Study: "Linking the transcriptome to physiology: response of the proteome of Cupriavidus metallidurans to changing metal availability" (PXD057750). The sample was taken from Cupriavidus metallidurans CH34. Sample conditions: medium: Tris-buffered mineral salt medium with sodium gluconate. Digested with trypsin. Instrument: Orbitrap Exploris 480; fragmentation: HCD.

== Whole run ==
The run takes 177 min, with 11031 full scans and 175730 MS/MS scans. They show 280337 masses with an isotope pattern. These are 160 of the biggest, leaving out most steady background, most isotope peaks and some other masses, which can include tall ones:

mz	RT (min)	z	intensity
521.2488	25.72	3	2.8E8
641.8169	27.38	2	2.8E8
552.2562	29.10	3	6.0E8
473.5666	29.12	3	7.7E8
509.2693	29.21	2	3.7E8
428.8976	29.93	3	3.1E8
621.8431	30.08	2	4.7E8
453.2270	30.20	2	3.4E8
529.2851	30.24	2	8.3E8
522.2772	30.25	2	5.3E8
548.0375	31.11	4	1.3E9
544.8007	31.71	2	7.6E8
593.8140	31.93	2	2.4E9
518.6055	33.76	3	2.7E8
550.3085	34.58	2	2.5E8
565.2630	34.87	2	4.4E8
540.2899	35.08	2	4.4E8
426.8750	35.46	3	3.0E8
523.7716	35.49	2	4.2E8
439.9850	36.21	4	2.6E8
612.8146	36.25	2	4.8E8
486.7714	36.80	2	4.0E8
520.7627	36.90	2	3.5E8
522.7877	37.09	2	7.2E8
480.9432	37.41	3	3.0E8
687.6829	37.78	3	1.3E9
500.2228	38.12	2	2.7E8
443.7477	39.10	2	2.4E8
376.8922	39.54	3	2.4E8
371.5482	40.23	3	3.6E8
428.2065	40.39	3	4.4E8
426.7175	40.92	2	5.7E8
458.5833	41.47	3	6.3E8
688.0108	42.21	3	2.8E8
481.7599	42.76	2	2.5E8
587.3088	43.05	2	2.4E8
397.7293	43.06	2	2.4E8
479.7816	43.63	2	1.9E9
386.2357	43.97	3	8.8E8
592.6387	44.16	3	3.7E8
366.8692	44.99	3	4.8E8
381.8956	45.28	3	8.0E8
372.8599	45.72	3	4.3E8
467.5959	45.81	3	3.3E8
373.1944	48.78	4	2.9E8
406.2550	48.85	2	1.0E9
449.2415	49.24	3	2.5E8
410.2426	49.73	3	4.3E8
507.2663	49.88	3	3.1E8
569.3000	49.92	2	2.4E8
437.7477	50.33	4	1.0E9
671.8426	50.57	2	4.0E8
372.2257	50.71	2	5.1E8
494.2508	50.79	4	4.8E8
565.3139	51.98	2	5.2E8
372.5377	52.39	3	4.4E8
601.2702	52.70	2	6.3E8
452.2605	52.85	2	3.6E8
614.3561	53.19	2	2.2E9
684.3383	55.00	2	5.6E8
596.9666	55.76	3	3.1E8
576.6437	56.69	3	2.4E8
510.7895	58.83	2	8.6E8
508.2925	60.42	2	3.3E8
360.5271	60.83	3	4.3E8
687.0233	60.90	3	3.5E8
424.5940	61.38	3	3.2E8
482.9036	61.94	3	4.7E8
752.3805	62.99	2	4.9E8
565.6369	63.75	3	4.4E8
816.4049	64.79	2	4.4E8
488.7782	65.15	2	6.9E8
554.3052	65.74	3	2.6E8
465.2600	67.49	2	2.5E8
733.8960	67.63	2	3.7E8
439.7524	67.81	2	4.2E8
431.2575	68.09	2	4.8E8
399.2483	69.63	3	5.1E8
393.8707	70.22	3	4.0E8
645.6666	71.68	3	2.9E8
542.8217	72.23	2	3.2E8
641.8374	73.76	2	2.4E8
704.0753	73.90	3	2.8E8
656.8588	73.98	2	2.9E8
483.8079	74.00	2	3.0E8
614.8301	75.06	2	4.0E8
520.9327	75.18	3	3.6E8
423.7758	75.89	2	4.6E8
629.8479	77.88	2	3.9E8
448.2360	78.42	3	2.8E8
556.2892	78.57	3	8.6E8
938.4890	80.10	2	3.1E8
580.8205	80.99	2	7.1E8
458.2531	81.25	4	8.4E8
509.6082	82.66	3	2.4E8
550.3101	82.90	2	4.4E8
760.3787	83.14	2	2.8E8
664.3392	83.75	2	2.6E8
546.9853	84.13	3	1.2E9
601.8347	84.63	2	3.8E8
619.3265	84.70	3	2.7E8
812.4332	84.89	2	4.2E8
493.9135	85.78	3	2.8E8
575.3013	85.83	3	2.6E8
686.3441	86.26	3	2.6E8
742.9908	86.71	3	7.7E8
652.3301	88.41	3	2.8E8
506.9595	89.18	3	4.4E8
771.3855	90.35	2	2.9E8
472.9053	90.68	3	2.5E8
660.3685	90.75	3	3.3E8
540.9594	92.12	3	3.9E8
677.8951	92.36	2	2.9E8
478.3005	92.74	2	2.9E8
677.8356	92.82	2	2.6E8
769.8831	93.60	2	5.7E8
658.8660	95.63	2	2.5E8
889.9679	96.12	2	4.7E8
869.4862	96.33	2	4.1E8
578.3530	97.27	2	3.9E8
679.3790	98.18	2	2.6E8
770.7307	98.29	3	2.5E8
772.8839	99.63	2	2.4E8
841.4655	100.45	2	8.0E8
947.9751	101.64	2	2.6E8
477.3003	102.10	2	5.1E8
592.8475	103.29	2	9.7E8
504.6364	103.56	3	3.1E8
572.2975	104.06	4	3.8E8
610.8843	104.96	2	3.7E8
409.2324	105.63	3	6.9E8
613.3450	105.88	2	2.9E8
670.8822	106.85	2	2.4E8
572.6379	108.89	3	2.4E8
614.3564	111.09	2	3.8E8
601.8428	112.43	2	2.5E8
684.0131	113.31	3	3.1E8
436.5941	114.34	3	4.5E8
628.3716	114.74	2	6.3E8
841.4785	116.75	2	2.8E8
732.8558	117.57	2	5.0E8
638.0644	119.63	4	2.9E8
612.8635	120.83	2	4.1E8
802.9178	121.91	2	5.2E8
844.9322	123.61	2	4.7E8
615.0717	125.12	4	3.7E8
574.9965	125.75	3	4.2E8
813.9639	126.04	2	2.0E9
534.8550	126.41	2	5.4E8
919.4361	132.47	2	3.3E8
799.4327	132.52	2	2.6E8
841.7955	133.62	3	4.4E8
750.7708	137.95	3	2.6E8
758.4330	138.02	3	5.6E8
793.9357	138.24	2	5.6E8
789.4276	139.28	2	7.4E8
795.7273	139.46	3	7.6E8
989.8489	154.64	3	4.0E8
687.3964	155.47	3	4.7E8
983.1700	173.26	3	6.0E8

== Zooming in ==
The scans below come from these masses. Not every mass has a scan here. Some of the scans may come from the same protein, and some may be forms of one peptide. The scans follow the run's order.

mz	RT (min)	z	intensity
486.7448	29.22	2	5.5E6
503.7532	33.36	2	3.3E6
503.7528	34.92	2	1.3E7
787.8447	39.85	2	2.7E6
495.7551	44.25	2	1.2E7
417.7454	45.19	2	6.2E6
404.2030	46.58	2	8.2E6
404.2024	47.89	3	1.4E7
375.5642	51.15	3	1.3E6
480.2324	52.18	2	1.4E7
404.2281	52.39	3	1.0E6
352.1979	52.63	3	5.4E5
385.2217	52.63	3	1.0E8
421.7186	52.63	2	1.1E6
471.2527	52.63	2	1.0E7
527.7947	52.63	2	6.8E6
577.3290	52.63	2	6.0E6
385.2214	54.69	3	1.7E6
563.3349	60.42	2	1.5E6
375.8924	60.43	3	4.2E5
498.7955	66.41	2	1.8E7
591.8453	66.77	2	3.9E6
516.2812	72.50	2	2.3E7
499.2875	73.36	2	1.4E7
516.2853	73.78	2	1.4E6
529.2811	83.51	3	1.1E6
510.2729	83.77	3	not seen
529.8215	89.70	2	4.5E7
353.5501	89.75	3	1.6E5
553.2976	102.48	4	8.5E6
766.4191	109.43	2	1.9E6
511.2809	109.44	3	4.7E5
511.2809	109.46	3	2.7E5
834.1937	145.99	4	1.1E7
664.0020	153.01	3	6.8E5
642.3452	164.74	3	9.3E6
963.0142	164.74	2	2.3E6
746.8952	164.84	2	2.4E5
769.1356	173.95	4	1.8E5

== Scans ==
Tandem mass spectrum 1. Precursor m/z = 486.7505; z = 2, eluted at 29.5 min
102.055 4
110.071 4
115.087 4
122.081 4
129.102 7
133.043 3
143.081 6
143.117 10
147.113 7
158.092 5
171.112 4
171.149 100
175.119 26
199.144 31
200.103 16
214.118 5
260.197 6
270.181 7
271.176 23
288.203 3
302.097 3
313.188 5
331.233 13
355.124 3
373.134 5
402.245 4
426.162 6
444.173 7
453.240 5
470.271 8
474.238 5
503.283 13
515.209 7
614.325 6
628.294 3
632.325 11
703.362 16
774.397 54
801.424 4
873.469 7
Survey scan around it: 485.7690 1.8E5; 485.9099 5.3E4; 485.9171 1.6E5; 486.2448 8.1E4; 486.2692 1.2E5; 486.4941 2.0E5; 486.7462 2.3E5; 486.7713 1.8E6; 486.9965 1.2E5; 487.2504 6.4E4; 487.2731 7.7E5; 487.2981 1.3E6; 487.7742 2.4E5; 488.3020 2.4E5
Marked peaks: y1+ +R at 175.119, y4+ +VAG at 402.245, y6+ +PD at 614.325, b2+ +VV at 199.144, y1-NH3+ at 158.092, a2+ at 171.149, imm. C(cam) at 133.043
Proposed sequence: VVC(cam)PDVAGR
Estimated probability: 60%
Competing matches: anything else (40%)

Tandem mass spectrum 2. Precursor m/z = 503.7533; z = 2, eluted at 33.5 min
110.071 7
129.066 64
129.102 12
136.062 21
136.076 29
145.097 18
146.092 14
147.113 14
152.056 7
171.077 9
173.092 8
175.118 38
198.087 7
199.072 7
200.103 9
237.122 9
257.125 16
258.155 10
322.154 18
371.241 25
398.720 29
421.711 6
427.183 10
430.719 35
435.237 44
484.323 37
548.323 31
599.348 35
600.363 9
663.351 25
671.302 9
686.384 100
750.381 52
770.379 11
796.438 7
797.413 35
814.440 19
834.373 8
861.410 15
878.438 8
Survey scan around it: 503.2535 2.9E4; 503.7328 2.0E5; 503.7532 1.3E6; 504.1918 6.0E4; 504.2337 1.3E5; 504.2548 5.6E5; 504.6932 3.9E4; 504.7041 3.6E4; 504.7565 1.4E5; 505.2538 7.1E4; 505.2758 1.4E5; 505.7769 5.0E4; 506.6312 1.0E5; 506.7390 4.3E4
Marked peaks: y1+ +R at 175.118, y2+ +M(ox) at 322.154, y3+ +L at 435.237, y4+ +L at 548.323, y5+ +D at 663.351, y6+ +S at 750.381, y7+ +Q at 878.438, b2+ +GA at 129.066, b3+ +Q at 257.125, y2-CH4SO+ at 258.155, y3-CH4SO+ at 371.241, y4-CH4SO+ at 484.323, y5-CH4SO+ at 599.348, y6-CH4SO+ at 686.384, y7-CH4SO+ at 814.440, y7-NH3+ at 861.410, y7-H2O++ at 430.719, internal AQ at 200.103
Proposed sequence: GAQSDLLM(ox)R
Estimated probability: 99%

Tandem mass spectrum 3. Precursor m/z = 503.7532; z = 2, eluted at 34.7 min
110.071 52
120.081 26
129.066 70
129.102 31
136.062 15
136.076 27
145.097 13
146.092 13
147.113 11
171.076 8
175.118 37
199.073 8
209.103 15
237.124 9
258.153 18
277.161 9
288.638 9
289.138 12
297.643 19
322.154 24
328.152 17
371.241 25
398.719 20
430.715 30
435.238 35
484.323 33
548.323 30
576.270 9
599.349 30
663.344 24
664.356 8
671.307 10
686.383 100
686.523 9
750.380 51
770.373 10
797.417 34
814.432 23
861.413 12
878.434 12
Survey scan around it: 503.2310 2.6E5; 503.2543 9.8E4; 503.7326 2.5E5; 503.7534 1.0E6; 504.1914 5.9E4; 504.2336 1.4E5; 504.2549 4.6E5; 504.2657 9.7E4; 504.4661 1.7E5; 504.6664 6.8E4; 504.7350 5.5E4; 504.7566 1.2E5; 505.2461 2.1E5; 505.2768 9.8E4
Same precursor as scan 2. Recurring here: that scan's b2+, y1+, y2+, y3+, y4+, y5+, y6+ and y7+.
Marked peaks: y1+ +R at 175.118, y2+ +M(ox) at 322.154, y3+ +L at 435.238, y4+ +L at 548.323, y5+ +D at 663.344, y6+ +S at 750.380, y7+ +Q at 878.434, b2+ +GA at 129.066, y3-CH4SO+ at 371.241, y4-CH4SO+ at 484.323, y5-CH4SO+ at 599.349, y6-CH4SO+ at 686.383, y7-NH3+ at 861.413, y7-H2O++ at 430.715
Proposed sequence: GAQSDLLM(ox)R
Estimated probability: 99%

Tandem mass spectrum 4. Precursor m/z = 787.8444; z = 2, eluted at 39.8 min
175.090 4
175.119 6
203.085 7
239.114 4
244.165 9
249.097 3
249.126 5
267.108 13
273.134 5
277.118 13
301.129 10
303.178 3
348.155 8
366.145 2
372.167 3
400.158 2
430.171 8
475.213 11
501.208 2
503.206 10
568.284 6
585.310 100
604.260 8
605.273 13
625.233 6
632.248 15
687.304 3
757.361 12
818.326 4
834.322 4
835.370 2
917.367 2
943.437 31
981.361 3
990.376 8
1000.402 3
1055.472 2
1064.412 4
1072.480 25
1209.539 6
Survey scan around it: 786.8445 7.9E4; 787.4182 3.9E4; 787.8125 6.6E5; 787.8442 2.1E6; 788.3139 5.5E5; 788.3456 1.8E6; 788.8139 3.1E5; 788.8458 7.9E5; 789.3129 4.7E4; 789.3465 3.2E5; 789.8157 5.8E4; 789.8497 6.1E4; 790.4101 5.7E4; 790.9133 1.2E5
Marked peaks: y1+ +R at 175.119, y2+ +Q at 303.178, y5+ +PAN at 585.310, y7+ +GD at 757.361, y8+ +W at 943.437, y9+ +E at 1072.480, y10+ +H at 1209.539, y10++ at 605.273, b2+ +MA at 203.085, b3+ +Y at 366.145, b4+ +H at 503.206, b5+ +E at 632.248, b6+ +W at 818.326, b8+ +GD at 990.376, y5-NH3+ at 568.284, a2+ at 175.090, a4+ at 475.213, internal HE-CO at 239.114, internal HE-H2O at 249.097, internal HE at 267.108, internal YH-CO at 273.134, internal YH at 301.129, internal AYH at 372.167, internal YHE at 430.171, internal AYHE at 501.208
Proposed sequence: MAYHEWGDPANQR
Estimated probability: 99%

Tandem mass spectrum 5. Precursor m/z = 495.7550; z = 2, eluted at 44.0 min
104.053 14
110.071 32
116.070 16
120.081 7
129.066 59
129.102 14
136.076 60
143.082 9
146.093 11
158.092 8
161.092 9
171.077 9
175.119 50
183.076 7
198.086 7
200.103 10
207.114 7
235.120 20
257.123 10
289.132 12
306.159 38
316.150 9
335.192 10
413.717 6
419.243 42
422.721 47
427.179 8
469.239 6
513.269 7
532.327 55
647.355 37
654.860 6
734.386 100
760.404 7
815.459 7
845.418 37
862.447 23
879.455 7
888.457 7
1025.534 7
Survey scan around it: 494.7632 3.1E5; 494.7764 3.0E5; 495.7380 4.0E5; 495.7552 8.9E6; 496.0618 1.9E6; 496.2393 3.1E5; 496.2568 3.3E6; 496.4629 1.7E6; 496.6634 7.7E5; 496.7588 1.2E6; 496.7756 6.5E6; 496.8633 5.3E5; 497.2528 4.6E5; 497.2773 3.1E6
Relative to scan 3, the neutral mass is about 16.00 Da lighter. Shared peaks include scan 3's b2+ and y1+. Shifted by that mass: scan 3's y2+ to 306.159, y3+ to 419.243, y4+ to 532.327, y5+ to 647.355, y6+ to 734.386.
Marked peaks: y1+ +R at 175.119, y2+ +M at 306.159, y3+ +L at 419.243, y4+ +L at 532.327, y5+ +D at 647.355, y6+ +S at 734.386, y7+ +Q at 862.447, b2+ +GA at 129.066, b3+ +Q at 257.123, y1-NH3+ at 158.092, y2-NH3+ at 289.132, y7-NH3+ at 845.418, y7-H2O++ at 422.721, internal AQ at 200.103, internal SDL at 316.150, imm. M at 104.053
Proposed sequence: GAQSDLLMR
Estimated probability: 99%

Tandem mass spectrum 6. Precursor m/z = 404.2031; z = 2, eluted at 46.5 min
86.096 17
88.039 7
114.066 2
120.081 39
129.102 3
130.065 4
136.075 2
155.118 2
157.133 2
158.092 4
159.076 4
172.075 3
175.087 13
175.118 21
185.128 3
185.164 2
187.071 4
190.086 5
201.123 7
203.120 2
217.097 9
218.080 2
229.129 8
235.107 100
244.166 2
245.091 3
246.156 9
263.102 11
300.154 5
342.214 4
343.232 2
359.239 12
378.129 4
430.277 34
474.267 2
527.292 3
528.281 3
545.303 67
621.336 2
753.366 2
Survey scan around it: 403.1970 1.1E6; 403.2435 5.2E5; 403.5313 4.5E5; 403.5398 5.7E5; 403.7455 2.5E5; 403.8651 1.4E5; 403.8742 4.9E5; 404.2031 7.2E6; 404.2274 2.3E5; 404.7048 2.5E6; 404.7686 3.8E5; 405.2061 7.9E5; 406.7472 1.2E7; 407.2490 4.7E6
Marked peaks: y1+ +R at 175.118, y2+ +A at 246.156, y3+ +L at 359.239, y4+ +A at 430.277, y5+ +D at 545.303, b2+ +DF at 263.102, b3+ +D at 378.129, y1-NH3+ at 158.092, y2-NH3+ at 229.129, y3-NH3+ at 342.214, y5-H2O+ at 527.292, y5-NH3+ at 528.281, b2-H2O+ at 245.091, a1+ at 88.039, a2+ at 235.107, internal AL-CO at 157.133, internal DA-CO at 159.076, internal AL at 185.128, internal DA at 187.071, internal DAL at 300.154, imm. L/I at 86.096, imm. F at 120.081
Proposed sequence: DFDALAR
Estimated probability: 90%

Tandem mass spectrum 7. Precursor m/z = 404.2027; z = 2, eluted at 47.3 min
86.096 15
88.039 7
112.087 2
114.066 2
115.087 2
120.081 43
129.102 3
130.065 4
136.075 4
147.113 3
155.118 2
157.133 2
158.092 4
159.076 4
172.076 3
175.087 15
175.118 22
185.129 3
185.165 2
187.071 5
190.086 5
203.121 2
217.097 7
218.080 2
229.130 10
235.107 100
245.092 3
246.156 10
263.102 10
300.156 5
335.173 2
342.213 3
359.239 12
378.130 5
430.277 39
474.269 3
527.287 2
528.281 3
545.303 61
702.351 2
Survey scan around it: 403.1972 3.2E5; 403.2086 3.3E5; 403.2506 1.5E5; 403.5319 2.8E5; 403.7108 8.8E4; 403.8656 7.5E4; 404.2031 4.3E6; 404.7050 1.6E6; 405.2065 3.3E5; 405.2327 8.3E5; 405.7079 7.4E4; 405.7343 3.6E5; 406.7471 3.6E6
The same precursor as scan 6. Recurring here: scan 6's b2+, b3+, y1+, y2+, y3+, y4+ and y5+.
Marked peaks: y1+ +R at 175.118, y2+ +A at 246.156, y3+ +L at 359.239, y4+ +A at 430.277, y5+ +D at 545.303, b2+ +DF at 263.102, b3+ +D at 378.130, y1-NH3+ at 158.092, y2-NH3+ at 229.130, y3-NH3+ at 342.213, y5-H2O+ at 527.287, y5-NH3+ at 528.281, b2-H2O+ at 245.092, a1+ at 88.039, a2+ at 235.107, internal AL-CO at 157.133, internal DA-CO at 159.076, internal AL at 185.129, internal DA at 187.071, internal DAL at 300.156, imm. L/I at 86.096, imm. R-NH3 at 112.087, imm. F at 120.081
Proposed sequence: DFDALAR
Estimated probability: 90%

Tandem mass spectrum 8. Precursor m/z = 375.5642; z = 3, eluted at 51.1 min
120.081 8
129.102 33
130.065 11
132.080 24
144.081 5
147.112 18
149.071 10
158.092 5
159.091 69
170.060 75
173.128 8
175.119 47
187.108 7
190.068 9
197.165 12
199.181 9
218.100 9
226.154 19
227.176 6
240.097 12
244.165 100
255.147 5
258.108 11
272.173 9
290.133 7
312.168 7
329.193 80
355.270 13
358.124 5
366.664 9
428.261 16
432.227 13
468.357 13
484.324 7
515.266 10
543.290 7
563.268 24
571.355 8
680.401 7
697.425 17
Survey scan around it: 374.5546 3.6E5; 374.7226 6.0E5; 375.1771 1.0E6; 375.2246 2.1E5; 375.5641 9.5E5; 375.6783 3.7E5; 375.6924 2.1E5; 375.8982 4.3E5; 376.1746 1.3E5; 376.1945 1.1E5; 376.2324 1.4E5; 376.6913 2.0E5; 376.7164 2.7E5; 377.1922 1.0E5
Marked peaks: y1+ +R at 175.119, y2+ +P at 272.173, y3+ +G at 329.193, y4+ +V at 428.261, y5+ +D at 543.290, b3+ +KLL at 355.270, b4+ +L at 468.357, b6+ +ND at 697.425, y1-NH3+ at 158.092, y2-NH3+ at 255.147, y3-NH3+ at 312.168, b6-NH3+ at 680.401
Proposed sequence: KLLLNDVGPR
Estimated probability: 99%

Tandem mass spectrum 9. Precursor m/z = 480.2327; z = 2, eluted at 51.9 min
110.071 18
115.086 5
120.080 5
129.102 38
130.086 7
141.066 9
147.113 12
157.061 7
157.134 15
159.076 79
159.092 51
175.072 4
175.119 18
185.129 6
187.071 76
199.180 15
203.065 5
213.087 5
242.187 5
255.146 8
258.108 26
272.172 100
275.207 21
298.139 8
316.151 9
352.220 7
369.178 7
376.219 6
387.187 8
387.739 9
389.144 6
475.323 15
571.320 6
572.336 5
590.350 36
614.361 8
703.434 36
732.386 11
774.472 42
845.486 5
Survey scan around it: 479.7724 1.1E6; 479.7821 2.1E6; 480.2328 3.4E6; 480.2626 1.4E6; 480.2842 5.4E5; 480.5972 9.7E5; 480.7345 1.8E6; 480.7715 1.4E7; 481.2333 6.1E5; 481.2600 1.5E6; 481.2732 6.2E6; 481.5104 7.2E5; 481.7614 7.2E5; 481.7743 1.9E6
Marked peaks: y1+ +R at 175.119, y2+ +P at 272.172, y5+ +LAD at 571.320, b2+ +SD at 203.065, b3+ +W at 389.144, y2-NH3+ at 255.146, a2+ at 175.072, imm. W at 159.092
Proposed sequence: SDWLADPR
Estimated probability: 95%

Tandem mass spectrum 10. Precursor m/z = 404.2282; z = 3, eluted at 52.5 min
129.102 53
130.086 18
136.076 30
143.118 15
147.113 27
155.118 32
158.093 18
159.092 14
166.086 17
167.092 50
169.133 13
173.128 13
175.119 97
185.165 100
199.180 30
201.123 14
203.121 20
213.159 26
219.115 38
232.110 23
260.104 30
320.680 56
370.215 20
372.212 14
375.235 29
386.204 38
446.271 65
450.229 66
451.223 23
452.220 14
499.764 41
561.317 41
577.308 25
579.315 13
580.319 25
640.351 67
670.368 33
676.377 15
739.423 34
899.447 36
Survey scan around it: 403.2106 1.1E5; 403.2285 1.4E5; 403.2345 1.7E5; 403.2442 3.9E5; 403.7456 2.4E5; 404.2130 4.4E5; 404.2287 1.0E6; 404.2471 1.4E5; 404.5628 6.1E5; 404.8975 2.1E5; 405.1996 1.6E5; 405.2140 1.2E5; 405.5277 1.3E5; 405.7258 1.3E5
Marked peaks: y1+ +R at 175.119, y4+ +GLT at 446.271, y5+ +H(cam) at 640.351, y5++ at 320.680, y6+ +V at 739.423, y6++ at 370.215, y7+ +C(cam) at 899.447, y7++ at 450.229, y8++ +V at 499.764, b2+ +VL at 213.159, y1-NH3+ at 158.093, a2+ at 185.165, internal VC(cam)-CO at 232.110, internal VC(cam) at 260.104
Proposed sequence: VLVC(cam)VH(cam)GLTR
Estimated probability: 75%
Competing matches: anything else (25%)

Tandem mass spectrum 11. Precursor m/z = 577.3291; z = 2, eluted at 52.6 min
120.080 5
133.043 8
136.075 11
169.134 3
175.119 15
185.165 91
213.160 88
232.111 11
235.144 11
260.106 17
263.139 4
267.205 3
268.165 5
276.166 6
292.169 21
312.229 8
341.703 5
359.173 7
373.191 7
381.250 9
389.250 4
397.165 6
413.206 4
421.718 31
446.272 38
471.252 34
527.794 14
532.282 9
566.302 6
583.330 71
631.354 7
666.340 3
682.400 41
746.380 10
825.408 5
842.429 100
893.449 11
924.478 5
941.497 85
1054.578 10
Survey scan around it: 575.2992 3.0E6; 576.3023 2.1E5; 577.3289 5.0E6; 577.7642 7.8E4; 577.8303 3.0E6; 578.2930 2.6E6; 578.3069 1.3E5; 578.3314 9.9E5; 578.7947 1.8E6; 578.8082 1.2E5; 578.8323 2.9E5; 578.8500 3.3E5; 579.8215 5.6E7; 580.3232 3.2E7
Marked peaks: y1+ +R at 175.119, y2+ +T at 276.166, y3+ +L at 389.250, y4+ +G at 446.272, y5+ +H at 583.330, y5++ at 292.169, y6+ +V at 682.400, y6++ at 341.703, y7+ +C(cam) at 842.429, y7++ at 421.718, y8+ +V at 941.497, y8++ at 471.252, y9+ +L at 1054.578, y9++ at 527.794, b2+ +VL at 213.160, b3+ +V at 312.229, y5-NH3+ at 566.302, y7-NH3+ at 825.408, y7-NH3++ at 413.206, y8-NH3+ at 924.478, a2+ at 185.165, internal VC(cam)-CO at 232.111, internal VC(cam) at 260.106, internal VC(cam)V at 359.173, internal LVC(cam) at 373.191, internal C(cam)VH at 397.165, imm. C(cam) at 133.043
Proposed sequence: VLVC(cam)VHGLTR
Estimated probability: 99%

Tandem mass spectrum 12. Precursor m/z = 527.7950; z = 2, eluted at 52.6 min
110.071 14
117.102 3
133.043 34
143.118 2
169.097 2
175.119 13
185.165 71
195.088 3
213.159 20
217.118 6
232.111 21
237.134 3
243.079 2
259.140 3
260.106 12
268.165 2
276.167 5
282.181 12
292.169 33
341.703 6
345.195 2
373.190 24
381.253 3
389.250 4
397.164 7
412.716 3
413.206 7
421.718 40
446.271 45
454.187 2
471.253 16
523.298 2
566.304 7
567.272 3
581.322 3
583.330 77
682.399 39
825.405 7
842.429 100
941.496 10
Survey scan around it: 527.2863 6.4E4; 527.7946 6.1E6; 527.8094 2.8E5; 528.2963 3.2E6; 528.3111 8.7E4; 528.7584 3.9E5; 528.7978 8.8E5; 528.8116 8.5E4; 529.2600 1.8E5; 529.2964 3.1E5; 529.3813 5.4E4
Relative to scan 11, the neutral mass is about 99.07 Da lighter. The two peak together, so the shorter may have broken off the longer in the ion source. The peaks in common include that scan's y5+, y5++, y6+, y6++, y7+, y7++, y8+ and y8++. Shifted by that mass: scan 11's b3+ to 213.159 (b2+ here).
Marked peaks: y1+ +R at 175.119, y2+ +T at 276.167, y3+ +L at 389.250, y4+ +G at 446.271, y5+ +H at 583.330, y5++ at 292.169, y6+ +V at 682.399, y6++ at 341.703, y7+ +C(cam) at 842.429, y7++ at 421.718, y8+ +V at 941.496, y8++ at 471.253, b2+ +LV at 213.159, b3+ +C(cam) at 373.190, y2-NH3+ at 259.140, y5-NH3+ at 566.304, y7-NH3+ at 825.405, y7-H2O++ at 412.716, y7-NH3++ at 413.206, a2+ at 185.165, a3+ at 345.195, internal HG at 195.088, internal VC(cam)-CO at 232.111, internal VH at 237.134, internal VC(cam) at 260.106, internal C(cam)VH at 397.164, internal C(cam)VHG at 454.187, imm. H at 110.071, imm. C(cam) at 133.043
Proposed sequence: LVC(cam)VHGLTR
Estimated probability: 99%

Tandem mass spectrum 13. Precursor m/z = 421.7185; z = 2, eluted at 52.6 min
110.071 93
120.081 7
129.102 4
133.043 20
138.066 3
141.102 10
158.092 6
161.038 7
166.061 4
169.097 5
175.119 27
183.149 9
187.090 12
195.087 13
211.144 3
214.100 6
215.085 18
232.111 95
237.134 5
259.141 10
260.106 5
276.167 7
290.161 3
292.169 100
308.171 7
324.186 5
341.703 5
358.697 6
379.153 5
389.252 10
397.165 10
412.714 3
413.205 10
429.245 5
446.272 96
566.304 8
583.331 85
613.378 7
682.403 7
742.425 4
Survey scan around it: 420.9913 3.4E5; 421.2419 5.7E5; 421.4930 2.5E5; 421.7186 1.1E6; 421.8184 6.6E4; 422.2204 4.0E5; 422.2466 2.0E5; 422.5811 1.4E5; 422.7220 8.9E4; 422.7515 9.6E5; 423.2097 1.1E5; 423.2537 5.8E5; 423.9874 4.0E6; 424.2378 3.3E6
Against scan 12, the neutral mass is about 212.15 Da lighter. The two peak together, so the shorter may have broken off the longer in the ion source. Recurring here: scan 12's y1+, y2+, y3+, y4+, y5+, y5++, y6+ and y6++.
Marked peaks: y1+ +R at 175.119, y2+ +T at 276.167, y3+ +L at 389.252, y4+ +G at 446.272, y5+ +H at 583.331, y5++ at 292.169, y6+ +V at 682.403, y6++ at 341.703, b2+ +C(cam)V at 260.106, b3+ +H at 397.165, y1-NH3+ at 158.092, y2-NH3+ at 259.141, y4-NH3+ at 429.245, y5-NH3+ at 566.304, b3-H2O+ at 379.153, a1+ at 133.043, a2+ at 232.111, precursor-H2O++ at 412.714, precursor-NH3++ at 413.205, internal HG at 195.087, internal VH at 237.134, internal HGL at 308.171, imm. H at 110.071
Proposed sequence: C(cam)VHGLTR
Estimated probability: 99%

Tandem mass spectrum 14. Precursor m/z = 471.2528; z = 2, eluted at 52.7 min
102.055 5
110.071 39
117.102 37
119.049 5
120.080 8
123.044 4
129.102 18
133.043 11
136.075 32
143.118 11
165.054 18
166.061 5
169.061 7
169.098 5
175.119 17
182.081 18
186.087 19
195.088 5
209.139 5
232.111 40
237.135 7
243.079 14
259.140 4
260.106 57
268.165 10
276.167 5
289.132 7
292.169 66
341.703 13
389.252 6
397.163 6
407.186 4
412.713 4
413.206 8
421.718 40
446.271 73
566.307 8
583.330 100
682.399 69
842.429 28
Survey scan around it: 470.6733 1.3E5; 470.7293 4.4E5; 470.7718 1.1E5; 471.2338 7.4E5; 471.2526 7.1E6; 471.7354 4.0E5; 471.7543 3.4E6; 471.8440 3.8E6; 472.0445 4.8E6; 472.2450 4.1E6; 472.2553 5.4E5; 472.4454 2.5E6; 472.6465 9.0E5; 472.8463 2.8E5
Compared with scan 13, this peptide measures about 99.07 Da heavier. The two peak together, so the shorter may have broken off the longer in the ion source. The peaks in common include scan 13's y1+, y2+, y3+, y4+, y5+, y5++, y6+ and y6++.
Marked peaks: y1+ +R at 175.119, y2+ +T at 276.167, y3+ +L at 389.252, y4+ +G at 446.271, y5+ +H at 583.330, y5++ at 292.169, y6+ +V at 682.399, y6++ at 341.703, y7+ +C(cam) at 842.429, y7++ at 421.718, b2+ +VC(cam) at 260.106, y2-NH3+ at 259.140, y5-NH3+ at 566.307, y7-H2O++ at 412.713, y7-NH3++ at 413.206, a2+ at 232.111, internal HG at 195.088, internal VH-CO at 209.139, internal VH at 237.135, internal C(cam)VH at 397.163, imm. H at 110.071, imm. C(cam) at 133.043
Proposed sequence: VC(cam)VHGLTR
Estimated probability: 99%

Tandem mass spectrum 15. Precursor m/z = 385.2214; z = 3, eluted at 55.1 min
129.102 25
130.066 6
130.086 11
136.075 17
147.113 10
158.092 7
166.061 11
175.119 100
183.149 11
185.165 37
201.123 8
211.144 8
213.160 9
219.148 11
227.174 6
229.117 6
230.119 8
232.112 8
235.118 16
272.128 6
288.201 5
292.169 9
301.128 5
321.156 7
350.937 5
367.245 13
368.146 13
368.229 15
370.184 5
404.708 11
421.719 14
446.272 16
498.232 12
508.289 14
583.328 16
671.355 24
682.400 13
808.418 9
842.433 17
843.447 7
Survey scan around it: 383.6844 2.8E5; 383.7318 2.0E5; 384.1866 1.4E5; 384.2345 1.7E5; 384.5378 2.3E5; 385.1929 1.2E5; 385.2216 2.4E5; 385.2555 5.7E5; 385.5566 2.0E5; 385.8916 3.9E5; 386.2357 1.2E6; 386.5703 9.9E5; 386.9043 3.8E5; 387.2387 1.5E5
The same neutral mass as scan 11, at another charge, but 2 min later. Recurring here: that scan's b2+, y1+, y4+, y5+, y5++, y6+, y7+ and y7++.
Marked peaks: y1+ +R at 175.119, y4+ +GLT at 446.272, y5+ +H at 583.328, y5++ at 292.169, y6+ +V at 682.400, y7+ +C(cam) at 842.433, y7++ at 421.719, b2+ +VL at 213.160, y1-NH3+ at 158.092, a2+ at 185.165
Proposed sequence: VLVC(cam)VHGLTR
Estimated probability: 99%

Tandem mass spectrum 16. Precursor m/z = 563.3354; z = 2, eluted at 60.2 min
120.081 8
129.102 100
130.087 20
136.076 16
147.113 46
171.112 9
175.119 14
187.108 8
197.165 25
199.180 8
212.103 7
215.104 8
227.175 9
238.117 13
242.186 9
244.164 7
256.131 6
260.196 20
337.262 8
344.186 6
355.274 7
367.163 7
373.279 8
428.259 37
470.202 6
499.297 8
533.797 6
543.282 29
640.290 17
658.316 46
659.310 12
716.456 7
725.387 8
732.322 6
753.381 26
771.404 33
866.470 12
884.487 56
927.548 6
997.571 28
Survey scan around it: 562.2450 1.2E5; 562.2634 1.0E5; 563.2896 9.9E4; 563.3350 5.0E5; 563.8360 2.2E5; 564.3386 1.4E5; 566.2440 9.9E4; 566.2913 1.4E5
Relative to scan 8, the neutral mass is about 0.99 Da heavier. The peaks in common include scan 8's b3+, y1+, y4+ and y5+.
Marked peaks: y1+ +R at 175.119, y4+ +VGP at 428.259, y5+ +D at 543.282, y6+ +N(deam) at 658.316, y7+ +L at 771.404, y8+ +L at 884.487, y9+ +L at 997.571, y9++ at 499.297, b2+ +KL at 242.186, b3+ +L at 355.274, y7-H2O+ at 753.381, y8-H2O+ at 866.470, b3-H2O+ at 337.262, internal DV-CO at 187.108, internal LL-CO at 199.180, internal DV at 215.104, internal LL at 227.175
Proposed sequence: KLLLN(deam)DVGPR
Estimated probability: 98%

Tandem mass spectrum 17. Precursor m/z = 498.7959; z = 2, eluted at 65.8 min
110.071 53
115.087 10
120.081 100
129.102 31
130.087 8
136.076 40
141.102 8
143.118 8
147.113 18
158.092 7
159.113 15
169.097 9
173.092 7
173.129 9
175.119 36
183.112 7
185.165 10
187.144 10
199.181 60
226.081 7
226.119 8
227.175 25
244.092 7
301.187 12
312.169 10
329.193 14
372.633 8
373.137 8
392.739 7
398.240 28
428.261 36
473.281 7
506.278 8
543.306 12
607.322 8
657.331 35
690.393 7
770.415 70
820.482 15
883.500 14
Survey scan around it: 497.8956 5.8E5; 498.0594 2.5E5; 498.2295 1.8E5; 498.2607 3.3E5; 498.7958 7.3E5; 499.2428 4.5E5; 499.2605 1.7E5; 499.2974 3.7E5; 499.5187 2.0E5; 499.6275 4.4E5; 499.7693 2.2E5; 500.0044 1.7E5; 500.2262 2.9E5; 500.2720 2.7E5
Compared with scan 8, this peptide measures about 128.09 Da lighter. Recurring here: scan 8's y1+, y3+ and y4+. Shifted by that mass: that scan's b3+ to 227.175 (b2+ here).
Marked peaks: y1+ +R at 175.119, y3+ +GP at 329.193, y4+ +V at 428.261, y6+ +ND at 657.331, y7+ +L at 770.415, y8+ +L at 883.500, b2+ +LL at 227.175, y1-NH3+ at 158.092, y3-NH3+ at 312.169, a2+ at 199.181
Proposed sequence: LLLNDVGPR
Estimated probability: 99%

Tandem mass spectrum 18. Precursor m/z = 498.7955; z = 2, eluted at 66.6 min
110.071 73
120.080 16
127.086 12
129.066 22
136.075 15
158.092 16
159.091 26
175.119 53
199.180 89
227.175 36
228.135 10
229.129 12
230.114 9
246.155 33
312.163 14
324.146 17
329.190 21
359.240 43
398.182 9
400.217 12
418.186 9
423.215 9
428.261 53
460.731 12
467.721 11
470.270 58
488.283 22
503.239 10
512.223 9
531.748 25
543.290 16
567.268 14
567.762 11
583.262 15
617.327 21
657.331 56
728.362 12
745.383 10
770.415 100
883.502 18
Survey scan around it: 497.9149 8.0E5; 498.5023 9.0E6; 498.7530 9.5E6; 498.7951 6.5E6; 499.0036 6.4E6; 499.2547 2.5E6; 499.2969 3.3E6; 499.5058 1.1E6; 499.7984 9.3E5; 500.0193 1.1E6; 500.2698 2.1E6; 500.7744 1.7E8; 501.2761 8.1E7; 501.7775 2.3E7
The same precursor as scan 17. The peaks in common include scan 17's b2+, y1+, y3+, y4+, y6+, y7+ and y8+.
Marked peaks: y1+ +R at 175.119, y3+ +GP at 329.190, y4+ +V at 428.261, y5+ +D at 543.290, y6+ +N at 657.331, y7+ +L at 770.415, y8+ +L at 883.502, b2+ +LL at 227.175, y1-NH3+ at 158.092, y3-NH3+ at 312.163, a2+ at 199.180
Proposed sequence: LLLNDVGPR
Estimated probability: 99%
Apparently also in the isolation window: GAVWHPYHNALQEELAR/4 at m/z 498.50, with b2+ at 129.066, b3+ at 228.135, y2+ at 246.155, y3+ at 359.240, y4+ at 488.283, y5+ at 617.327, y6+ at 745.383

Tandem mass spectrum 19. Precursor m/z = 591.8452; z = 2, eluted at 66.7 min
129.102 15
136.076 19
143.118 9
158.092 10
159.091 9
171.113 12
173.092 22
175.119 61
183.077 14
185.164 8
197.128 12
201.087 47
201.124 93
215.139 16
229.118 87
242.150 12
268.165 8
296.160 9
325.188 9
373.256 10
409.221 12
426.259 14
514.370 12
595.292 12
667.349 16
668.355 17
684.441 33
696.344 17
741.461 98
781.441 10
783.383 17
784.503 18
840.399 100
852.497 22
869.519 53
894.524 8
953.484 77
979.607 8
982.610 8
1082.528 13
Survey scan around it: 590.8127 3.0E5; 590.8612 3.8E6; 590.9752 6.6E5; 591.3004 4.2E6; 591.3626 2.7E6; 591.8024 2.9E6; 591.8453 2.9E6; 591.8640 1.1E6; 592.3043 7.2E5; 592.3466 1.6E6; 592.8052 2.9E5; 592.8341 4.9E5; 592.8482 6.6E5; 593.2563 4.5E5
Marked peaks: y1+ +R at 175.119, y3+ +VV at 373.256, y6+ +PTL at 684.441, y7+ +G at 741.461, y8+ +Q at 869.519, y9+ +I at 982.610, b2+ +EA at 201.087, y1-NH3+ at 158.092, y8-NH3+ at 852.497, y8-H2O++ at 426.259, b2-H2O+ at 183.077, b3-H2O+ at 296.160, a2+ at 173.092
Proposed sequence: EAIQGPTLVVR
Estimated probability: 99%

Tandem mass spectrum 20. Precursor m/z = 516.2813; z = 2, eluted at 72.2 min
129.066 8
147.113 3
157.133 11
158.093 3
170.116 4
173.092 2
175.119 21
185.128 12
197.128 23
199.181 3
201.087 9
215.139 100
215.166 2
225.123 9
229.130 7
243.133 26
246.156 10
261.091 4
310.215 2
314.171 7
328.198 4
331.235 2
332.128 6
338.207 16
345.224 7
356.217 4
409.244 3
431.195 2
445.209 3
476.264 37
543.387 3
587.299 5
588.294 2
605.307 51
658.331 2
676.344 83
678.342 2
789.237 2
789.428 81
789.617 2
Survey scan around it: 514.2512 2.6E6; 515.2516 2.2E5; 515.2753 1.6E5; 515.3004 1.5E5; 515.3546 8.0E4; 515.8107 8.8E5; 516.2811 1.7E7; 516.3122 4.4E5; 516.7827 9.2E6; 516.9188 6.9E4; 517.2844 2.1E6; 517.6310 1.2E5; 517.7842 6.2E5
Marked peaks: y1+ +R at 175.119, y2+ +A at 246.156, y3+ +V at 345.224, y4+ +M at 476.264, y5+ +E at 605.307, y6+ +A at 676.344, y7+ +L at 789.428, b2+ +EI at 243.133, b3+ +L at 356.217, y1-NH3+ at 158.093, y2-NH3+ at 229.130, y3-NH3+ at 328.198, y5-H2O+ at 587.299, y6-H2O+ at 658.331, b2-H2O+ at 225.123, b3-H2O+ at 338.207, b4-H2O+ at 409.244, a2+ at 215.139, internal LA-CO at 157.133, internal AE-CO at 173.092, internal LA at 185.128, internal AE at 201.087, internal EM at 261.091, internal LAE at 314.171, internal AEM at 332.128, internal AEMV at 431.195, internal LAEM at 445.209
Proposed sequence: EILAEMVAR
Estimated probability: 99%

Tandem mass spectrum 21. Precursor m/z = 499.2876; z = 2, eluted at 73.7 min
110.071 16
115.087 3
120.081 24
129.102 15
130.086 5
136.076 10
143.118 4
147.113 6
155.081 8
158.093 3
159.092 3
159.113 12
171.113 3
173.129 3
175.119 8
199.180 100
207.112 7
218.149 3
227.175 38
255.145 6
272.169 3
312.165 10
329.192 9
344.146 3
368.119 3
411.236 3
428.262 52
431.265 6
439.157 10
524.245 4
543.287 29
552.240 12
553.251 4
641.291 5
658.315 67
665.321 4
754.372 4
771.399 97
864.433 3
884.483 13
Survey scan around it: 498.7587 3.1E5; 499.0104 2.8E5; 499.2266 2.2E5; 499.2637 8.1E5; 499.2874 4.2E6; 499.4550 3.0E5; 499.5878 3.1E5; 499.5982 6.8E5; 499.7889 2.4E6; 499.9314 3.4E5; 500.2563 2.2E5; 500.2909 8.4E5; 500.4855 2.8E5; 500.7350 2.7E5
Relative to scan 17, this peptide measures about 0.98 Da heavier. The peaks in common include scan 17's b2+, y1+, y3+ and y4+. Moved by the same mass: that scan's y6+ to 658.315, y7+ to 771.399, y8+ to 884.483.
Marked peaks: y1+ +R at 175.119, y2+ +P at 272.169, y3+ +G at 329.192, y4+ +V at 428.262, y5+ +D at 543.287, y6+ +N(deam) at 658.315, y7+ +L at 771.399, y8+ +L at 884.483, b2+ +LL at 227.175, y1-NH3+ at 158.093, y2-NH3+ at 255.145, y3-NH3+ at 312.165, y4-NH3+ at 411.236, y6-NH3+ at 641.291, y7-NH3+ at 754.372, a2+ at 199.180, internal GP at 155.081, internal LN(deam)D at 344.146
Proposed sequence: LLLN(deam)DVGPR
Estimated probability: 99%

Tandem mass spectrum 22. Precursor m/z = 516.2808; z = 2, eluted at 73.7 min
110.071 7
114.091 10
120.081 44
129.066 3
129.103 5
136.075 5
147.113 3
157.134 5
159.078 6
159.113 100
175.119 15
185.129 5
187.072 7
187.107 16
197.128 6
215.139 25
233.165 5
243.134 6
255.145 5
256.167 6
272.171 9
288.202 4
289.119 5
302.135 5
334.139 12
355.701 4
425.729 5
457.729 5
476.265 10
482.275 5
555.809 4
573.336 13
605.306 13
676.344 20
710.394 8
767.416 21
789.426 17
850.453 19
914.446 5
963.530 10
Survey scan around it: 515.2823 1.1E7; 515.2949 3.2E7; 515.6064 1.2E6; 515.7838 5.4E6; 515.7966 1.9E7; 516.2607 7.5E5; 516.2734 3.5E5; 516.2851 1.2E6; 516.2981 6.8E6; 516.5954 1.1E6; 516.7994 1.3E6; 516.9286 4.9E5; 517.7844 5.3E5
The same precursor as scan 20, but 2 min later. The peaks in common include that scan's b2+, y1+, y4+, y5+, y6+ and y7+.
Marked peaks: y1+ +R at 175.119, y4+ +MVA at 476.265, y5+ +E at 605.306, y6+ +A at 676.344, y7+ +L at 789.426, b2+ +EI at 243.134, a2+ at 215.139
Proposed sequence: EILAEMVAR
Estimated probability: 99%
Apparently also in the isolation window: SVDAFLM(ox)GHSTLPR/3 at m/z 516.26, with b2+ at 187.107, y2+ at 272.171, b3+ at 302.135, y5+ at 573.336, y6+ at 710.394, y7+ at 767.416, y8+ at 914.446

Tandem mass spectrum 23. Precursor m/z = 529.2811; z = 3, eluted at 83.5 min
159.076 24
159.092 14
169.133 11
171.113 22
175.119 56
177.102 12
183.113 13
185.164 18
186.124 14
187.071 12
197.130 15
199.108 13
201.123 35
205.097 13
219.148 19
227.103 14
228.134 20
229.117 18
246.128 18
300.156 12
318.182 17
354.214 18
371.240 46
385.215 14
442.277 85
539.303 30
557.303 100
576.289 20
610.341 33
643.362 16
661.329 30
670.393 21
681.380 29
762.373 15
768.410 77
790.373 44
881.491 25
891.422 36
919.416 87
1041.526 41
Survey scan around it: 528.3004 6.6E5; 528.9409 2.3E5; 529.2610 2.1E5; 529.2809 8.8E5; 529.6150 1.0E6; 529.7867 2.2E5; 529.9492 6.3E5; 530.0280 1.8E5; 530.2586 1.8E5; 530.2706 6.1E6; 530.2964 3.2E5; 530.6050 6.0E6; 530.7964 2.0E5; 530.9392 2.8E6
Marked peaks: y1+ +R at 175.119, y4+ +GLH(cam) at 539.303, y5+ +A at 610.341, y6+ +A at 681.380, y7+ +S at 768.410, y8+ +I at 881.491, y9+ +C(cam) at 1041.526, b2+ +LG at 171.113, b3+ +F at 318.182, y10-H2O++ at 576.289
Proposed sequence: LGFVQC(cam)ISAAGLH(cam)R
Estimated probability: 70%
Competing matches: anything else (30%)

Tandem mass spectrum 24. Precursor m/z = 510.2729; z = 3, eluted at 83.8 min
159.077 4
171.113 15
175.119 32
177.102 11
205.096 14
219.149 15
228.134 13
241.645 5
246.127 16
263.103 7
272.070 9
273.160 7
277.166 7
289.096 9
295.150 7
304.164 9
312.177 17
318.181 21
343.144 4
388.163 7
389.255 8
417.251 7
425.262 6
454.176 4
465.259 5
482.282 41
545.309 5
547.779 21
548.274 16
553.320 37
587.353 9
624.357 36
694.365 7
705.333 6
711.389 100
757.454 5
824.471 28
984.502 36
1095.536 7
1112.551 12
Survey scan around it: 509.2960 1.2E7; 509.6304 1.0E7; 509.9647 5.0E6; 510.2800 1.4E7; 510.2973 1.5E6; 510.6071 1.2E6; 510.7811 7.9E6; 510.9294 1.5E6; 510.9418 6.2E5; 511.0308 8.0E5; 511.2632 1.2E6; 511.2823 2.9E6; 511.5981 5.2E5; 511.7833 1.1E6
Marked peaks: y1+ +R at 175.119, y2+ +H at 312.177, y3+ +L at 425.262, y4+ +G at 482.282, y4++ at 241.645, y5+ +A at 553.320, y5++ at 277.166, y6+ +A at 624.357, y7+ +S at 711.389, y8+ +I at 824.471, y9+ +C(cam) at 984.502, y10+ +Q at 1112.551, b2+ +LG at 171.113, b3+ +F at 318.181, b4+ +V at 417.251, b5+ +Q at 545.309, b6+ +C(cam) at 705.333, y2-NH3+ at 295.150, y4-NH3+ at 465.259, y7-NH3+ at 694.365, y10-NH3+ at 1095.536, y10-H2O++ at 547.779, y10-NH3++ at 548.274, a4+ at 389.255, internal SA at 159.077, internal GF-CO at 177.102, internal GF at 205.096, internal VQ at 228.134, internal QC(cam) at 289.096, internal GFV at 304.164, internal VQC(cam) at 388.163
Proposed sequence: LGFVQC(cam)ISAAGLHR
Estimated probability: 99%

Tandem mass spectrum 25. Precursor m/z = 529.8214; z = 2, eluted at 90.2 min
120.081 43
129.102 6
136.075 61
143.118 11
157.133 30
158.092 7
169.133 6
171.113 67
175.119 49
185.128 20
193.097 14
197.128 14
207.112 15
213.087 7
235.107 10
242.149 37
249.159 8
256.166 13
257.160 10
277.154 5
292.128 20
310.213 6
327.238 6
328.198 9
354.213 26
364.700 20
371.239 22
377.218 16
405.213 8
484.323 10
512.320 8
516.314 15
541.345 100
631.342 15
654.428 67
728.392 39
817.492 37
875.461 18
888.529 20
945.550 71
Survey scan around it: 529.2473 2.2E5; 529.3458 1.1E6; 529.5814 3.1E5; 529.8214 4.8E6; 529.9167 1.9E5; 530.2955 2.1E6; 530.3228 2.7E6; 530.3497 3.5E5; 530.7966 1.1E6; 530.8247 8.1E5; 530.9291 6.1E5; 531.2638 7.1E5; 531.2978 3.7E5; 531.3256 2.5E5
Marked peaks: y1+ +R at 175.119, y3+ +PV at 371.239, y4+ +L at 484.323, y5+ +G at 541.345, y6+ +L at 654.428, y7+ +Y at 817.492, y8+ +A at 888.529, y9+ +G at 945.550, b2+ +IG at 171.113, b3+ +A at 242.149, b4+ +Y at 405.213, y1-NH3+ at 158.092, y2-NH3+ at 257.160, y3-NH3+ at 354.213, a2+ at 143.118, a4+ at 377.218, internal PV-CO at 169.133, internal PV at 197.128, internal AY-CO at 207.112, internal AY at 235.107, internal YL-CO at 249.159, internal YL at 277.154, internal GAY at 292.128, internal LPV at 310.213, imm. Y at 136.075
Proposed sequence: IGAYLGLPVR
Estimated probability: 99%
Apparently also in the isolation window: AIFPDVIER/2 at m/z 530.30, with b2+ at 185.128, y4+ at 516.314, y5+ at 631.342, y6+ at 728.392, y7+ at 875.461

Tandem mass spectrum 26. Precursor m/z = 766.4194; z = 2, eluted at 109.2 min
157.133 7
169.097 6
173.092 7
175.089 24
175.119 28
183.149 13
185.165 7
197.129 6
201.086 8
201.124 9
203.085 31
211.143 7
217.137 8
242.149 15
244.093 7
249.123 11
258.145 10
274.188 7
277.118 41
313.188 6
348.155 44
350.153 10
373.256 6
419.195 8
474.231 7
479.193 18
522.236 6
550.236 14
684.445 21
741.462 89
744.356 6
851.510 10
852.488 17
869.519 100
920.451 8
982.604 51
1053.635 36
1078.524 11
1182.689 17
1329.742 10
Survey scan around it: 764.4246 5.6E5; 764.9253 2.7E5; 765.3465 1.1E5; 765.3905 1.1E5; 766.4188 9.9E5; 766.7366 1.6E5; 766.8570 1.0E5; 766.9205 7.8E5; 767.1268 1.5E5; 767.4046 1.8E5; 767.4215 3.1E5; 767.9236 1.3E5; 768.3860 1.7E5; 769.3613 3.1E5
Compared with scan 19, this peptide measures about 349.15 Da heavier. Shared peaks include that scan's y1+, y3+, y6+, y7+, y8+ and y9+. Moved by the same mass: that scan's b2+ to 550.236 (b5+ here).
Marked peaks: y1+ +R at 175.119, y2+ +V at 274.188, y3+ +V at 373.256, y6+ +PTL at 684.445, y7+ +G at 741.462, y8+ +Q at 869.519, y9+ +I at 982.604, y10+ +A at 1053.635, y11+ +E at 1182.689, y12+ +F at 1329.742, b2+ +AM at 203.085, b3+ +F at 350.153, b4+ +E at 479.193, b5+ +A at 550.236, y8-H2O+ at 851.510, y8-NH3+ at 852.488, a2+ at 175.089, a5+ at 522.236, internal EA-CO at 173.092, internal EA at 201.086, internal IQ at 242.149, internal FE-CO at 249.123, internal FE at 277.118, internal AIQ at 313.188, internal FEA at 348.155
Proposed sequence: AMFEAIQGPTLVVR
Estimated probability: 99%

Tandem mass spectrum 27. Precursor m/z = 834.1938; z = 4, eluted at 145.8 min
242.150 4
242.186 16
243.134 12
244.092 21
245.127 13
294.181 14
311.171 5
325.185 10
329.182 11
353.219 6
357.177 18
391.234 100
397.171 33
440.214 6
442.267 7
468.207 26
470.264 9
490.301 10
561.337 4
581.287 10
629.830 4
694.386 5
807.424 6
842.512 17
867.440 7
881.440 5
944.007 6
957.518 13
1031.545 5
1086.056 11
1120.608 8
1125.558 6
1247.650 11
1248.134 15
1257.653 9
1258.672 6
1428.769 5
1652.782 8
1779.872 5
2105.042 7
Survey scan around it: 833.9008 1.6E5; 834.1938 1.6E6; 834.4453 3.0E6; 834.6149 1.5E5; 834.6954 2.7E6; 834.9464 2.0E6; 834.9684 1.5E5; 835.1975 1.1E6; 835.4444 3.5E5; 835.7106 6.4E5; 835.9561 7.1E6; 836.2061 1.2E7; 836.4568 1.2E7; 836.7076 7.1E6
Marked peaks: y2+ +FK at 294.181, y3+ +P at 391.234, y4+ +V at 490.301, y5+ +A at 561.337, y8+ +PAL at 842.512, y10+ +YD at 1120.608, y11+ +H at 1257.653, y14++ +WGL at 807.424, y23++ at 1247.650, b2+ +EL at 243.134, y9-H2O++ at 470.264, b4-H2O+ at 397.171, b5-H2O+ at 468.207, b6-H2O+ at 581.287, internal GAI at 242.150, internal LK at 242.186, internal N(deam)GA at 244.092, internal PF at 245.127, internal PVQ at 325.185, internal PALA at 353.219, internal LN(deam)GA at 357.177
Proposed sequence: ELN(deam)GAILKPVQGAEGLEWGLHYDPALAVPFK
Estimated probability: 70%
Competing matches: anything else (30%)

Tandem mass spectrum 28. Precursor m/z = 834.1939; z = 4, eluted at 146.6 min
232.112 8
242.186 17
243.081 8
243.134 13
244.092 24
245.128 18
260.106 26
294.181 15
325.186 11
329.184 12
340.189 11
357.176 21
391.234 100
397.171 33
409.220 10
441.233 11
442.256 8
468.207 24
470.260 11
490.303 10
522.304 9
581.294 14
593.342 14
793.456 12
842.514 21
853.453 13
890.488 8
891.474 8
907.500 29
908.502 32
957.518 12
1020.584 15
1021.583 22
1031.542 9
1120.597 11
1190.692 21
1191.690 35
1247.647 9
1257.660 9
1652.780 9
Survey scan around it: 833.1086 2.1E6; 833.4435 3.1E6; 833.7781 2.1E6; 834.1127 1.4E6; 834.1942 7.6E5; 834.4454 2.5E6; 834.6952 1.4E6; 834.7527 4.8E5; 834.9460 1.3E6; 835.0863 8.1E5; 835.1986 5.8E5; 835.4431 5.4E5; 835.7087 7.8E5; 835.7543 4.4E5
Marked peaks: y2+ +FK at 294.181, y3+ +P at 391.234, y4+ +V at 490.303, y8+ at 842.514, y10+ +YD at 1120.597, y11+ +H at 1257.660, y23++ at 1247.647, b2+ +EL at 243.134, b4-H2O+ at 397.171, b5-H2O+ at 468.207, b6-H2O+ at 581.294, internal N(deam)GA at 244.092, internal PVQ at 325.186, internal LN(deam)GA at 357.176
Proposed sequence: ELN(deam)GAILKPVQGAEGLEWGLHYDPALAVPFK
Estimated probability: 90%

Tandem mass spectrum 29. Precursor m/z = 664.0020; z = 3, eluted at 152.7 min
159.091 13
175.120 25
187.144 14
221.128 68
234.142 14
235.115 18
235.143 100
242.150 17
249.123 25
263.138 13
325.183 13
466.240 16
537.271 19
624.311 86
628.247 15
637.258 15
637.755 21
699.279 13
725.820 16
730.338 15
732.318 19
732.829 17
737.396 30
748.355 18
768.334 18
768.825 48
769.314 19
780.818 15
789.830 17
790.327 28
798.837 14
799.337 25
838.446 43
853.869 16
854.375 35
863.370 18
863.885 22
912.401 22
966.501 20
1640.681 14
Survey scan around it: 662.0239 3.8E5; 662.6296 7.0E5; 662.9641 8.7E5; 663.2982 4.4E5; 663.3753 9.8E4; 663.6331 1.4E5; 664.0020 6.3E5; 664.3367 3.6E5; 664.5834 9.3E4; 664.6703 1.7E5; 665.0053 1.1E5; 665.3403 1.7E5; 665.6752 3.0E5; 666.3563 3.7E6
Marked peaks: y1+ +R at 175.120, y4+ +SFG at 466.240, y5+ +A at 537.271, y6+ +S at 624.311, y7+ +I at 737.396, y8+ +T at 838.446, y9+ +Q at 966.501, b2+ +TF at 249.123, b7+ at 748.355, b7-H2O+ at 730.338, a2+ at 221.128, internal GLA at 242.150
Proposed sequence: TFEEGLAYLQTISASFGR
Estimated probability: 99%

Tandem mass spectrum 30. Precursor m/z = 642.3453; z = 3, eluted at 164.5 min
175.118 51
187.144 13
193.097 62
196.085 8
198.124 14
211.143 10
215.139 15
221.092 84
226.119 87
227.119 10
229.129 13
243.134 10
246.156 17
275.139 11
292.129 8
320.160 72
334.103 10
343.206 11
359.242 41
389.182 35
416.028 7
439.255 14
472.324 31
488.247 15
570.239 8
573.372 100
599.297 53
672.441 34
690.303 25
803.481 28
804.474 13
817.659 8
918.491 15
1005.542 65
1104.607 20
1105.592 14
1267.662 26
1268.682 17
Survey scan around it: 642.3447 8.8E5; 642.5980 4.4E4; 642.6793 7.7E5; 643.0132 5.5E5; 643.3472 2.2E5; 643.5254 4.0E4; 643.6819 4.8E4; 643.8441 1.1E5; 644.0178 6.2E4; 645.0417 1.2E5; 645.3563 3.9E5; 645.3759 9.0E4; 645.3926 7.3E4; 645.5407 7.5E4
Marked peaks: y1+ +R at 175.118, y2+ +A at 246.156, y3+ +I at 359.242, y4+ +L at 472.324, y5+ +T at 573.372, y6+ +V at 672.441, y7+ +M at 803.481, y9+ +SD at 1005.542, y10+ +V at 1104.607, y11+ +Y at 1267.662, b2+ +GY at 221.092, b3+ +V at 320.160, y2-NH3+ at 229.129, a2+ at 193.097, internal TL-CO at 187.144, internal PQ-CO at 198.124, internal LP at 211.143, internal TL at 215.139, internal PQ at 226.119, internal QY at 292.129, internal PQY at 389.182, internal PQYV at 488.247
Proposed sequence: GYVLPQYVSDMVTLIAR
Estimated probability: 99%

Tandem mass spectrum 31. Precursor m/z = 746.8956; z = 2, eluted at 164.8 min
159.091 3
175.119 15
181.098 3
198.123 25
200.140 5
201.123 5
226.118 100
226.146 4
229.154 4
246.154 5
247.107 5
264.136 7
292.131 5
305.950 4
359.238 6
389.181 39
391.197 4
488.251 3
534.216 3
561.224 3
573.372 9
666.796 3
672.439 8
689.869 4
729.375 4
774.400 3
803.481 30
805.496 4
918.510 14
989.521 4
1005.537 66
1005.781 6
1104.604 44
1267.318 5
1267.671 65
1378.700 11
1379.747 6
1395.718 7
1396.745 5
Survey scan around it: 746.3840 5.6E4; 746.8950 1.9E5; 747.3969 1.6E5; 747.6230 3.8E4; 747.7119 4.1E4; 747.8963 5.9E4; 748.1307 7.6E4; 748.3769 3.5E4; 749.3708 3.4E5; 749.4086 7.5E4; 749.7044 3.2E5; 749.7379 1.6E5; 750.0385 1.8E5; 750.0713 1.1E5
Relative to scan 30, the neutral mass is about 432.24 Da lighter. The peaks in common include that scan's y2+, y3+, y5+, y6+, y7+, y9+, y10+ and y11+.
Marked peaks: y1+ +R at 175.119, y2+ +A at 246.154, y3+ +I at 359.238, y5+ +TL at 573.372, y6+ +V at 672.439, y7+ +M at 803.481, y8+ +D at 918.510, y9+ +S at 1005.537, y10+ +V at 1104.604, y11+ +Y at 1267.671, y12+ +Q at 1395.718, b2+ +PQ at 226.118, b3+ +Y at 389.181, b4+ +V at 488.251, y12-NH3+ at 1378.700, a2+ at 198.123, internal VT at 201.123, internal QY at 292.131, internal QYV at 391.197
Proposed sequence: PQYVSDMVTLIAR
Estimated probability: 99%

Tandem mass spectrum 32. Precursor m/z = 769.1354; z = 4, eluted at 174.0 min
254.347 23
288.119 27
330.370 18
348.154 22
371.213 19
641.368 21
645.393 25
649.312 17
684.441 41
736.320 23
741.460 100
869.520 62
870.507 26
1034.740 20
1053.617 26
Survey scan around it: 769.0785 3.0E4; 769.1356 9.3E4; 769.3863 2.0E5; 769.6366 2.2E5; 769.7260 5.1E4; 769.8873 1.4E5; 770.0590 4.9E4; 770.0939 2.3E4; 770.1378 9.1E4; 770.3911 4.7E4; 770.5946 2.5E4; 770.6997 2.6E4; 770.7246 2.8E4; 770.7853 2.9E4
Relative to scan 26, the neutral mass is about 1541.69 Da heavier. Recurring here: scan 26's y6+, y7+ and y8+.
Marked peaks: y6+ at 684.441, y7+ +G at 741.460, y8+ +Q at 869.520, b3+ +DAT at 288.119, internal FEA at 348.154
Proposed sequence: DATPEAMQAGEAALWAMFEAIQGPTLVVR
Estimated probability: 60%
Competing matches: anything else (40%)

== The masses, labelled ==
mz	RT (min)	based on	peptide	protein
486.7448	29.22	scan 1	VVC(cam)PDVAGR (uncertain)	Hydrolase, alpha/beta fold family (Q1LP83), if the peptide is right
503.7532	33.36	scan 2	GAQSDLLM(ox)R	Hydrolase, alpha/beta fold family (Q1LP83)
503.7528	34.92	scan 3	GAQSDLLM(ox)R	Hydrolase, alpha/beta fold family (Q1LP83)
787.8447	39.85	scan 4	MAYHEWGDPANQR	Hydrolase, alpha/beta fold family (Q1LP83)
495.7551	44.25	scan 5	GAQSDLLMR	Hydrolase, alpha/beta fold family (Q1LP83)
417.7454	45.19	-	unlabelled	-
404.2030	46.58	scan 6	DFDALAR	Hydrolase, alpha/beta fold family (Q1LP83)
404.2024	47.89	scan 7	DFDALAR	Hydrolase, alpha/beta fold family (Q1LP83)
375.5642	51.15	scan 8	KLLLNDVGPR	Hydrolase, alpha/beta fold family (Q1LP83)
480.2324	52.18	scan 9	SDWLADPR	Hydrolase, alpha/beta fold family (Q1LP83)
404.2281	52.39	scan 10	VLVC(cam)VH(cam)GLTR (uncertain)	Hydrolase, alpha/beta fold family (Q1LP83), if the peptide is right
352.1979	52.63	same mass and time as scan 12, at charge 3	LVC(cam)VHGLTR	Hydrolase, alpha/beta fold family (Q1LP83)
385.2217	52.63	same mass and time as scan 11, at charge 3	VLVC(cam)VHGLTR	Hydrolase, alpha/beta fold family (Q1LP83)
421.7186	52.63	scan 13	C(cam)VHGLTR	Hydrolase, alpha/beta fold family (Q1LP83)
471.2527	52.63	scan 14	VC(cam)VHGLTR	Hydrolase, alpha/beta fold family (Q1LP83)
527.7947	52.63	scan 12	LVC(cam)VHGLTR	Hydrolase, alpha/beta fold family (Q1LP83)
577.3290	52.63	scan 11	VLVC(cam)VHGLTR	Hydrolase, alpha/beta fold family (Q1LP83)
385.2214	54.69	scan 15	VLVC(cam)VHGLTR	Hydrolase, alpha/beta fold family (Q1LP83)
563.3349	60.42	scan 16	KLLLN(deam)DVGPR	Hydrolase, alpha/beta fold family (Q1LP83)
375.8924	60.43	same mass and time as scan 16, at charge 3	KLLLN(deam)DVGPR	Hydrolase, alpha/beta fold family (Q1LP83)
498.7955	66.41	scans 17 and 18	LLLNDVGPR	Hydrolase, alpha/beta fold family (Q1LP83)
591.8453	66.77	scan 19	EAIQGPTLVVR	Hydrolase, alpha/beta fold family (Q1LP83)
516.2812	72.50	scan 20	EILAEMVAR	Hydrolase, alpha/beta fold family (Q1LP83)
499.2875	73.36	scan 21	LLLN(deam)DVGPR	Hydrolase, alpha/beta fold family (Q1LP83)
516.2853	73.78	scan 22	EILAEMVAR	Hydrolase, alpha/beta fold family (Q1LP83)
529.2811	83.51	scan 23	LGFVQC(cam)ISAAGLH(cam)R (uncertain)	Hydrolase, alpha/beta fold family (Q1LP83), if the peptide is right
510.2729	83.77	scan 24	LGFVQC(cam)ISAAGLHR	Hydrolase, alpha/beta fold family (Q1LP83)
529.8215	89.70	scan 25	IGAYLGLPVR	Hydrolase, alpha/beta fold family (Q1LP83)
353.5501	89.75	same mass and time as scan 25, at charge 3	IGAYLGLPVR	Hydrolase, alpha/beta fold family (Q1LP83)
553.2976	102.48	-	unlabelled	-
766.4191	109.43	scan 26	AMFEAIQGPTLVVR	Hydrolase, alpha/beta fold family (Q1LP83)
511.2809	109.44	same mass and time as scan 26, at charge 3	AMFEAIQGPTLVVR	Hydrolase, alpha/beta fold family (Q1LP83)
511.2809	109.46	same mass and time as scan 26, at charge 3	AMFEAIQGPTLVVR	Hydrolase, alpha/beta fold family (Q1LP83)
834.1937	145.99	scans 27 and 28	ELN(deam)GAILKPVQGAEGLEWGLHYDPALAVPFK	Hydrolase, alpha/beta fold family (Q1LP83)
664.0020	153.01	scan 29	TFEEGLAYLQTISASFGR	Hydrolase, alpha/beta fold family (Q1LP83)
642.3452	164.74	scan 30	GYVLPQYVSDMVTLIAR	Hydrolase, alpha/beta fold family (Q1LP83)
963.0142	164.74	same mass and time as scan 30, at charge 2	GYVLPQYVSDMVTLIAR	Hydrolase, alpha/beta fold family (Q1LP83)
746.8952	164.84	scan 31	PQYVSDMVTLIAR	Hydrolase, alpha/beta fold family (Q1LP83)
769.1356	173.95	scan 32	DATPEAMQAGEAALWAMFEAIQGPTLVVR (uncertain)	Hydrolase, alpha/beta fold family (Q1LP83), if the peptide is right

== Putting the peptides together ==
- Scans 2, 3, 4, 5, 6, 7, 8, 9, 11, 12, 13, 14, 15, 16, 17, 18, 19, 20, 21, 22, 24, 25, 26, 28, 29, 30 and 31: 19 peptides of Hydrolase, alpha/beta fold family (Rmet_1157, Q1LP83). These scans cover residues 7-43, 47-53, 72-96, 127-136, 145-154, 157-174, 182-212 and 228-259 of its 293 residues. Scans 1, 10, 23, 27 and 32 may belong here too.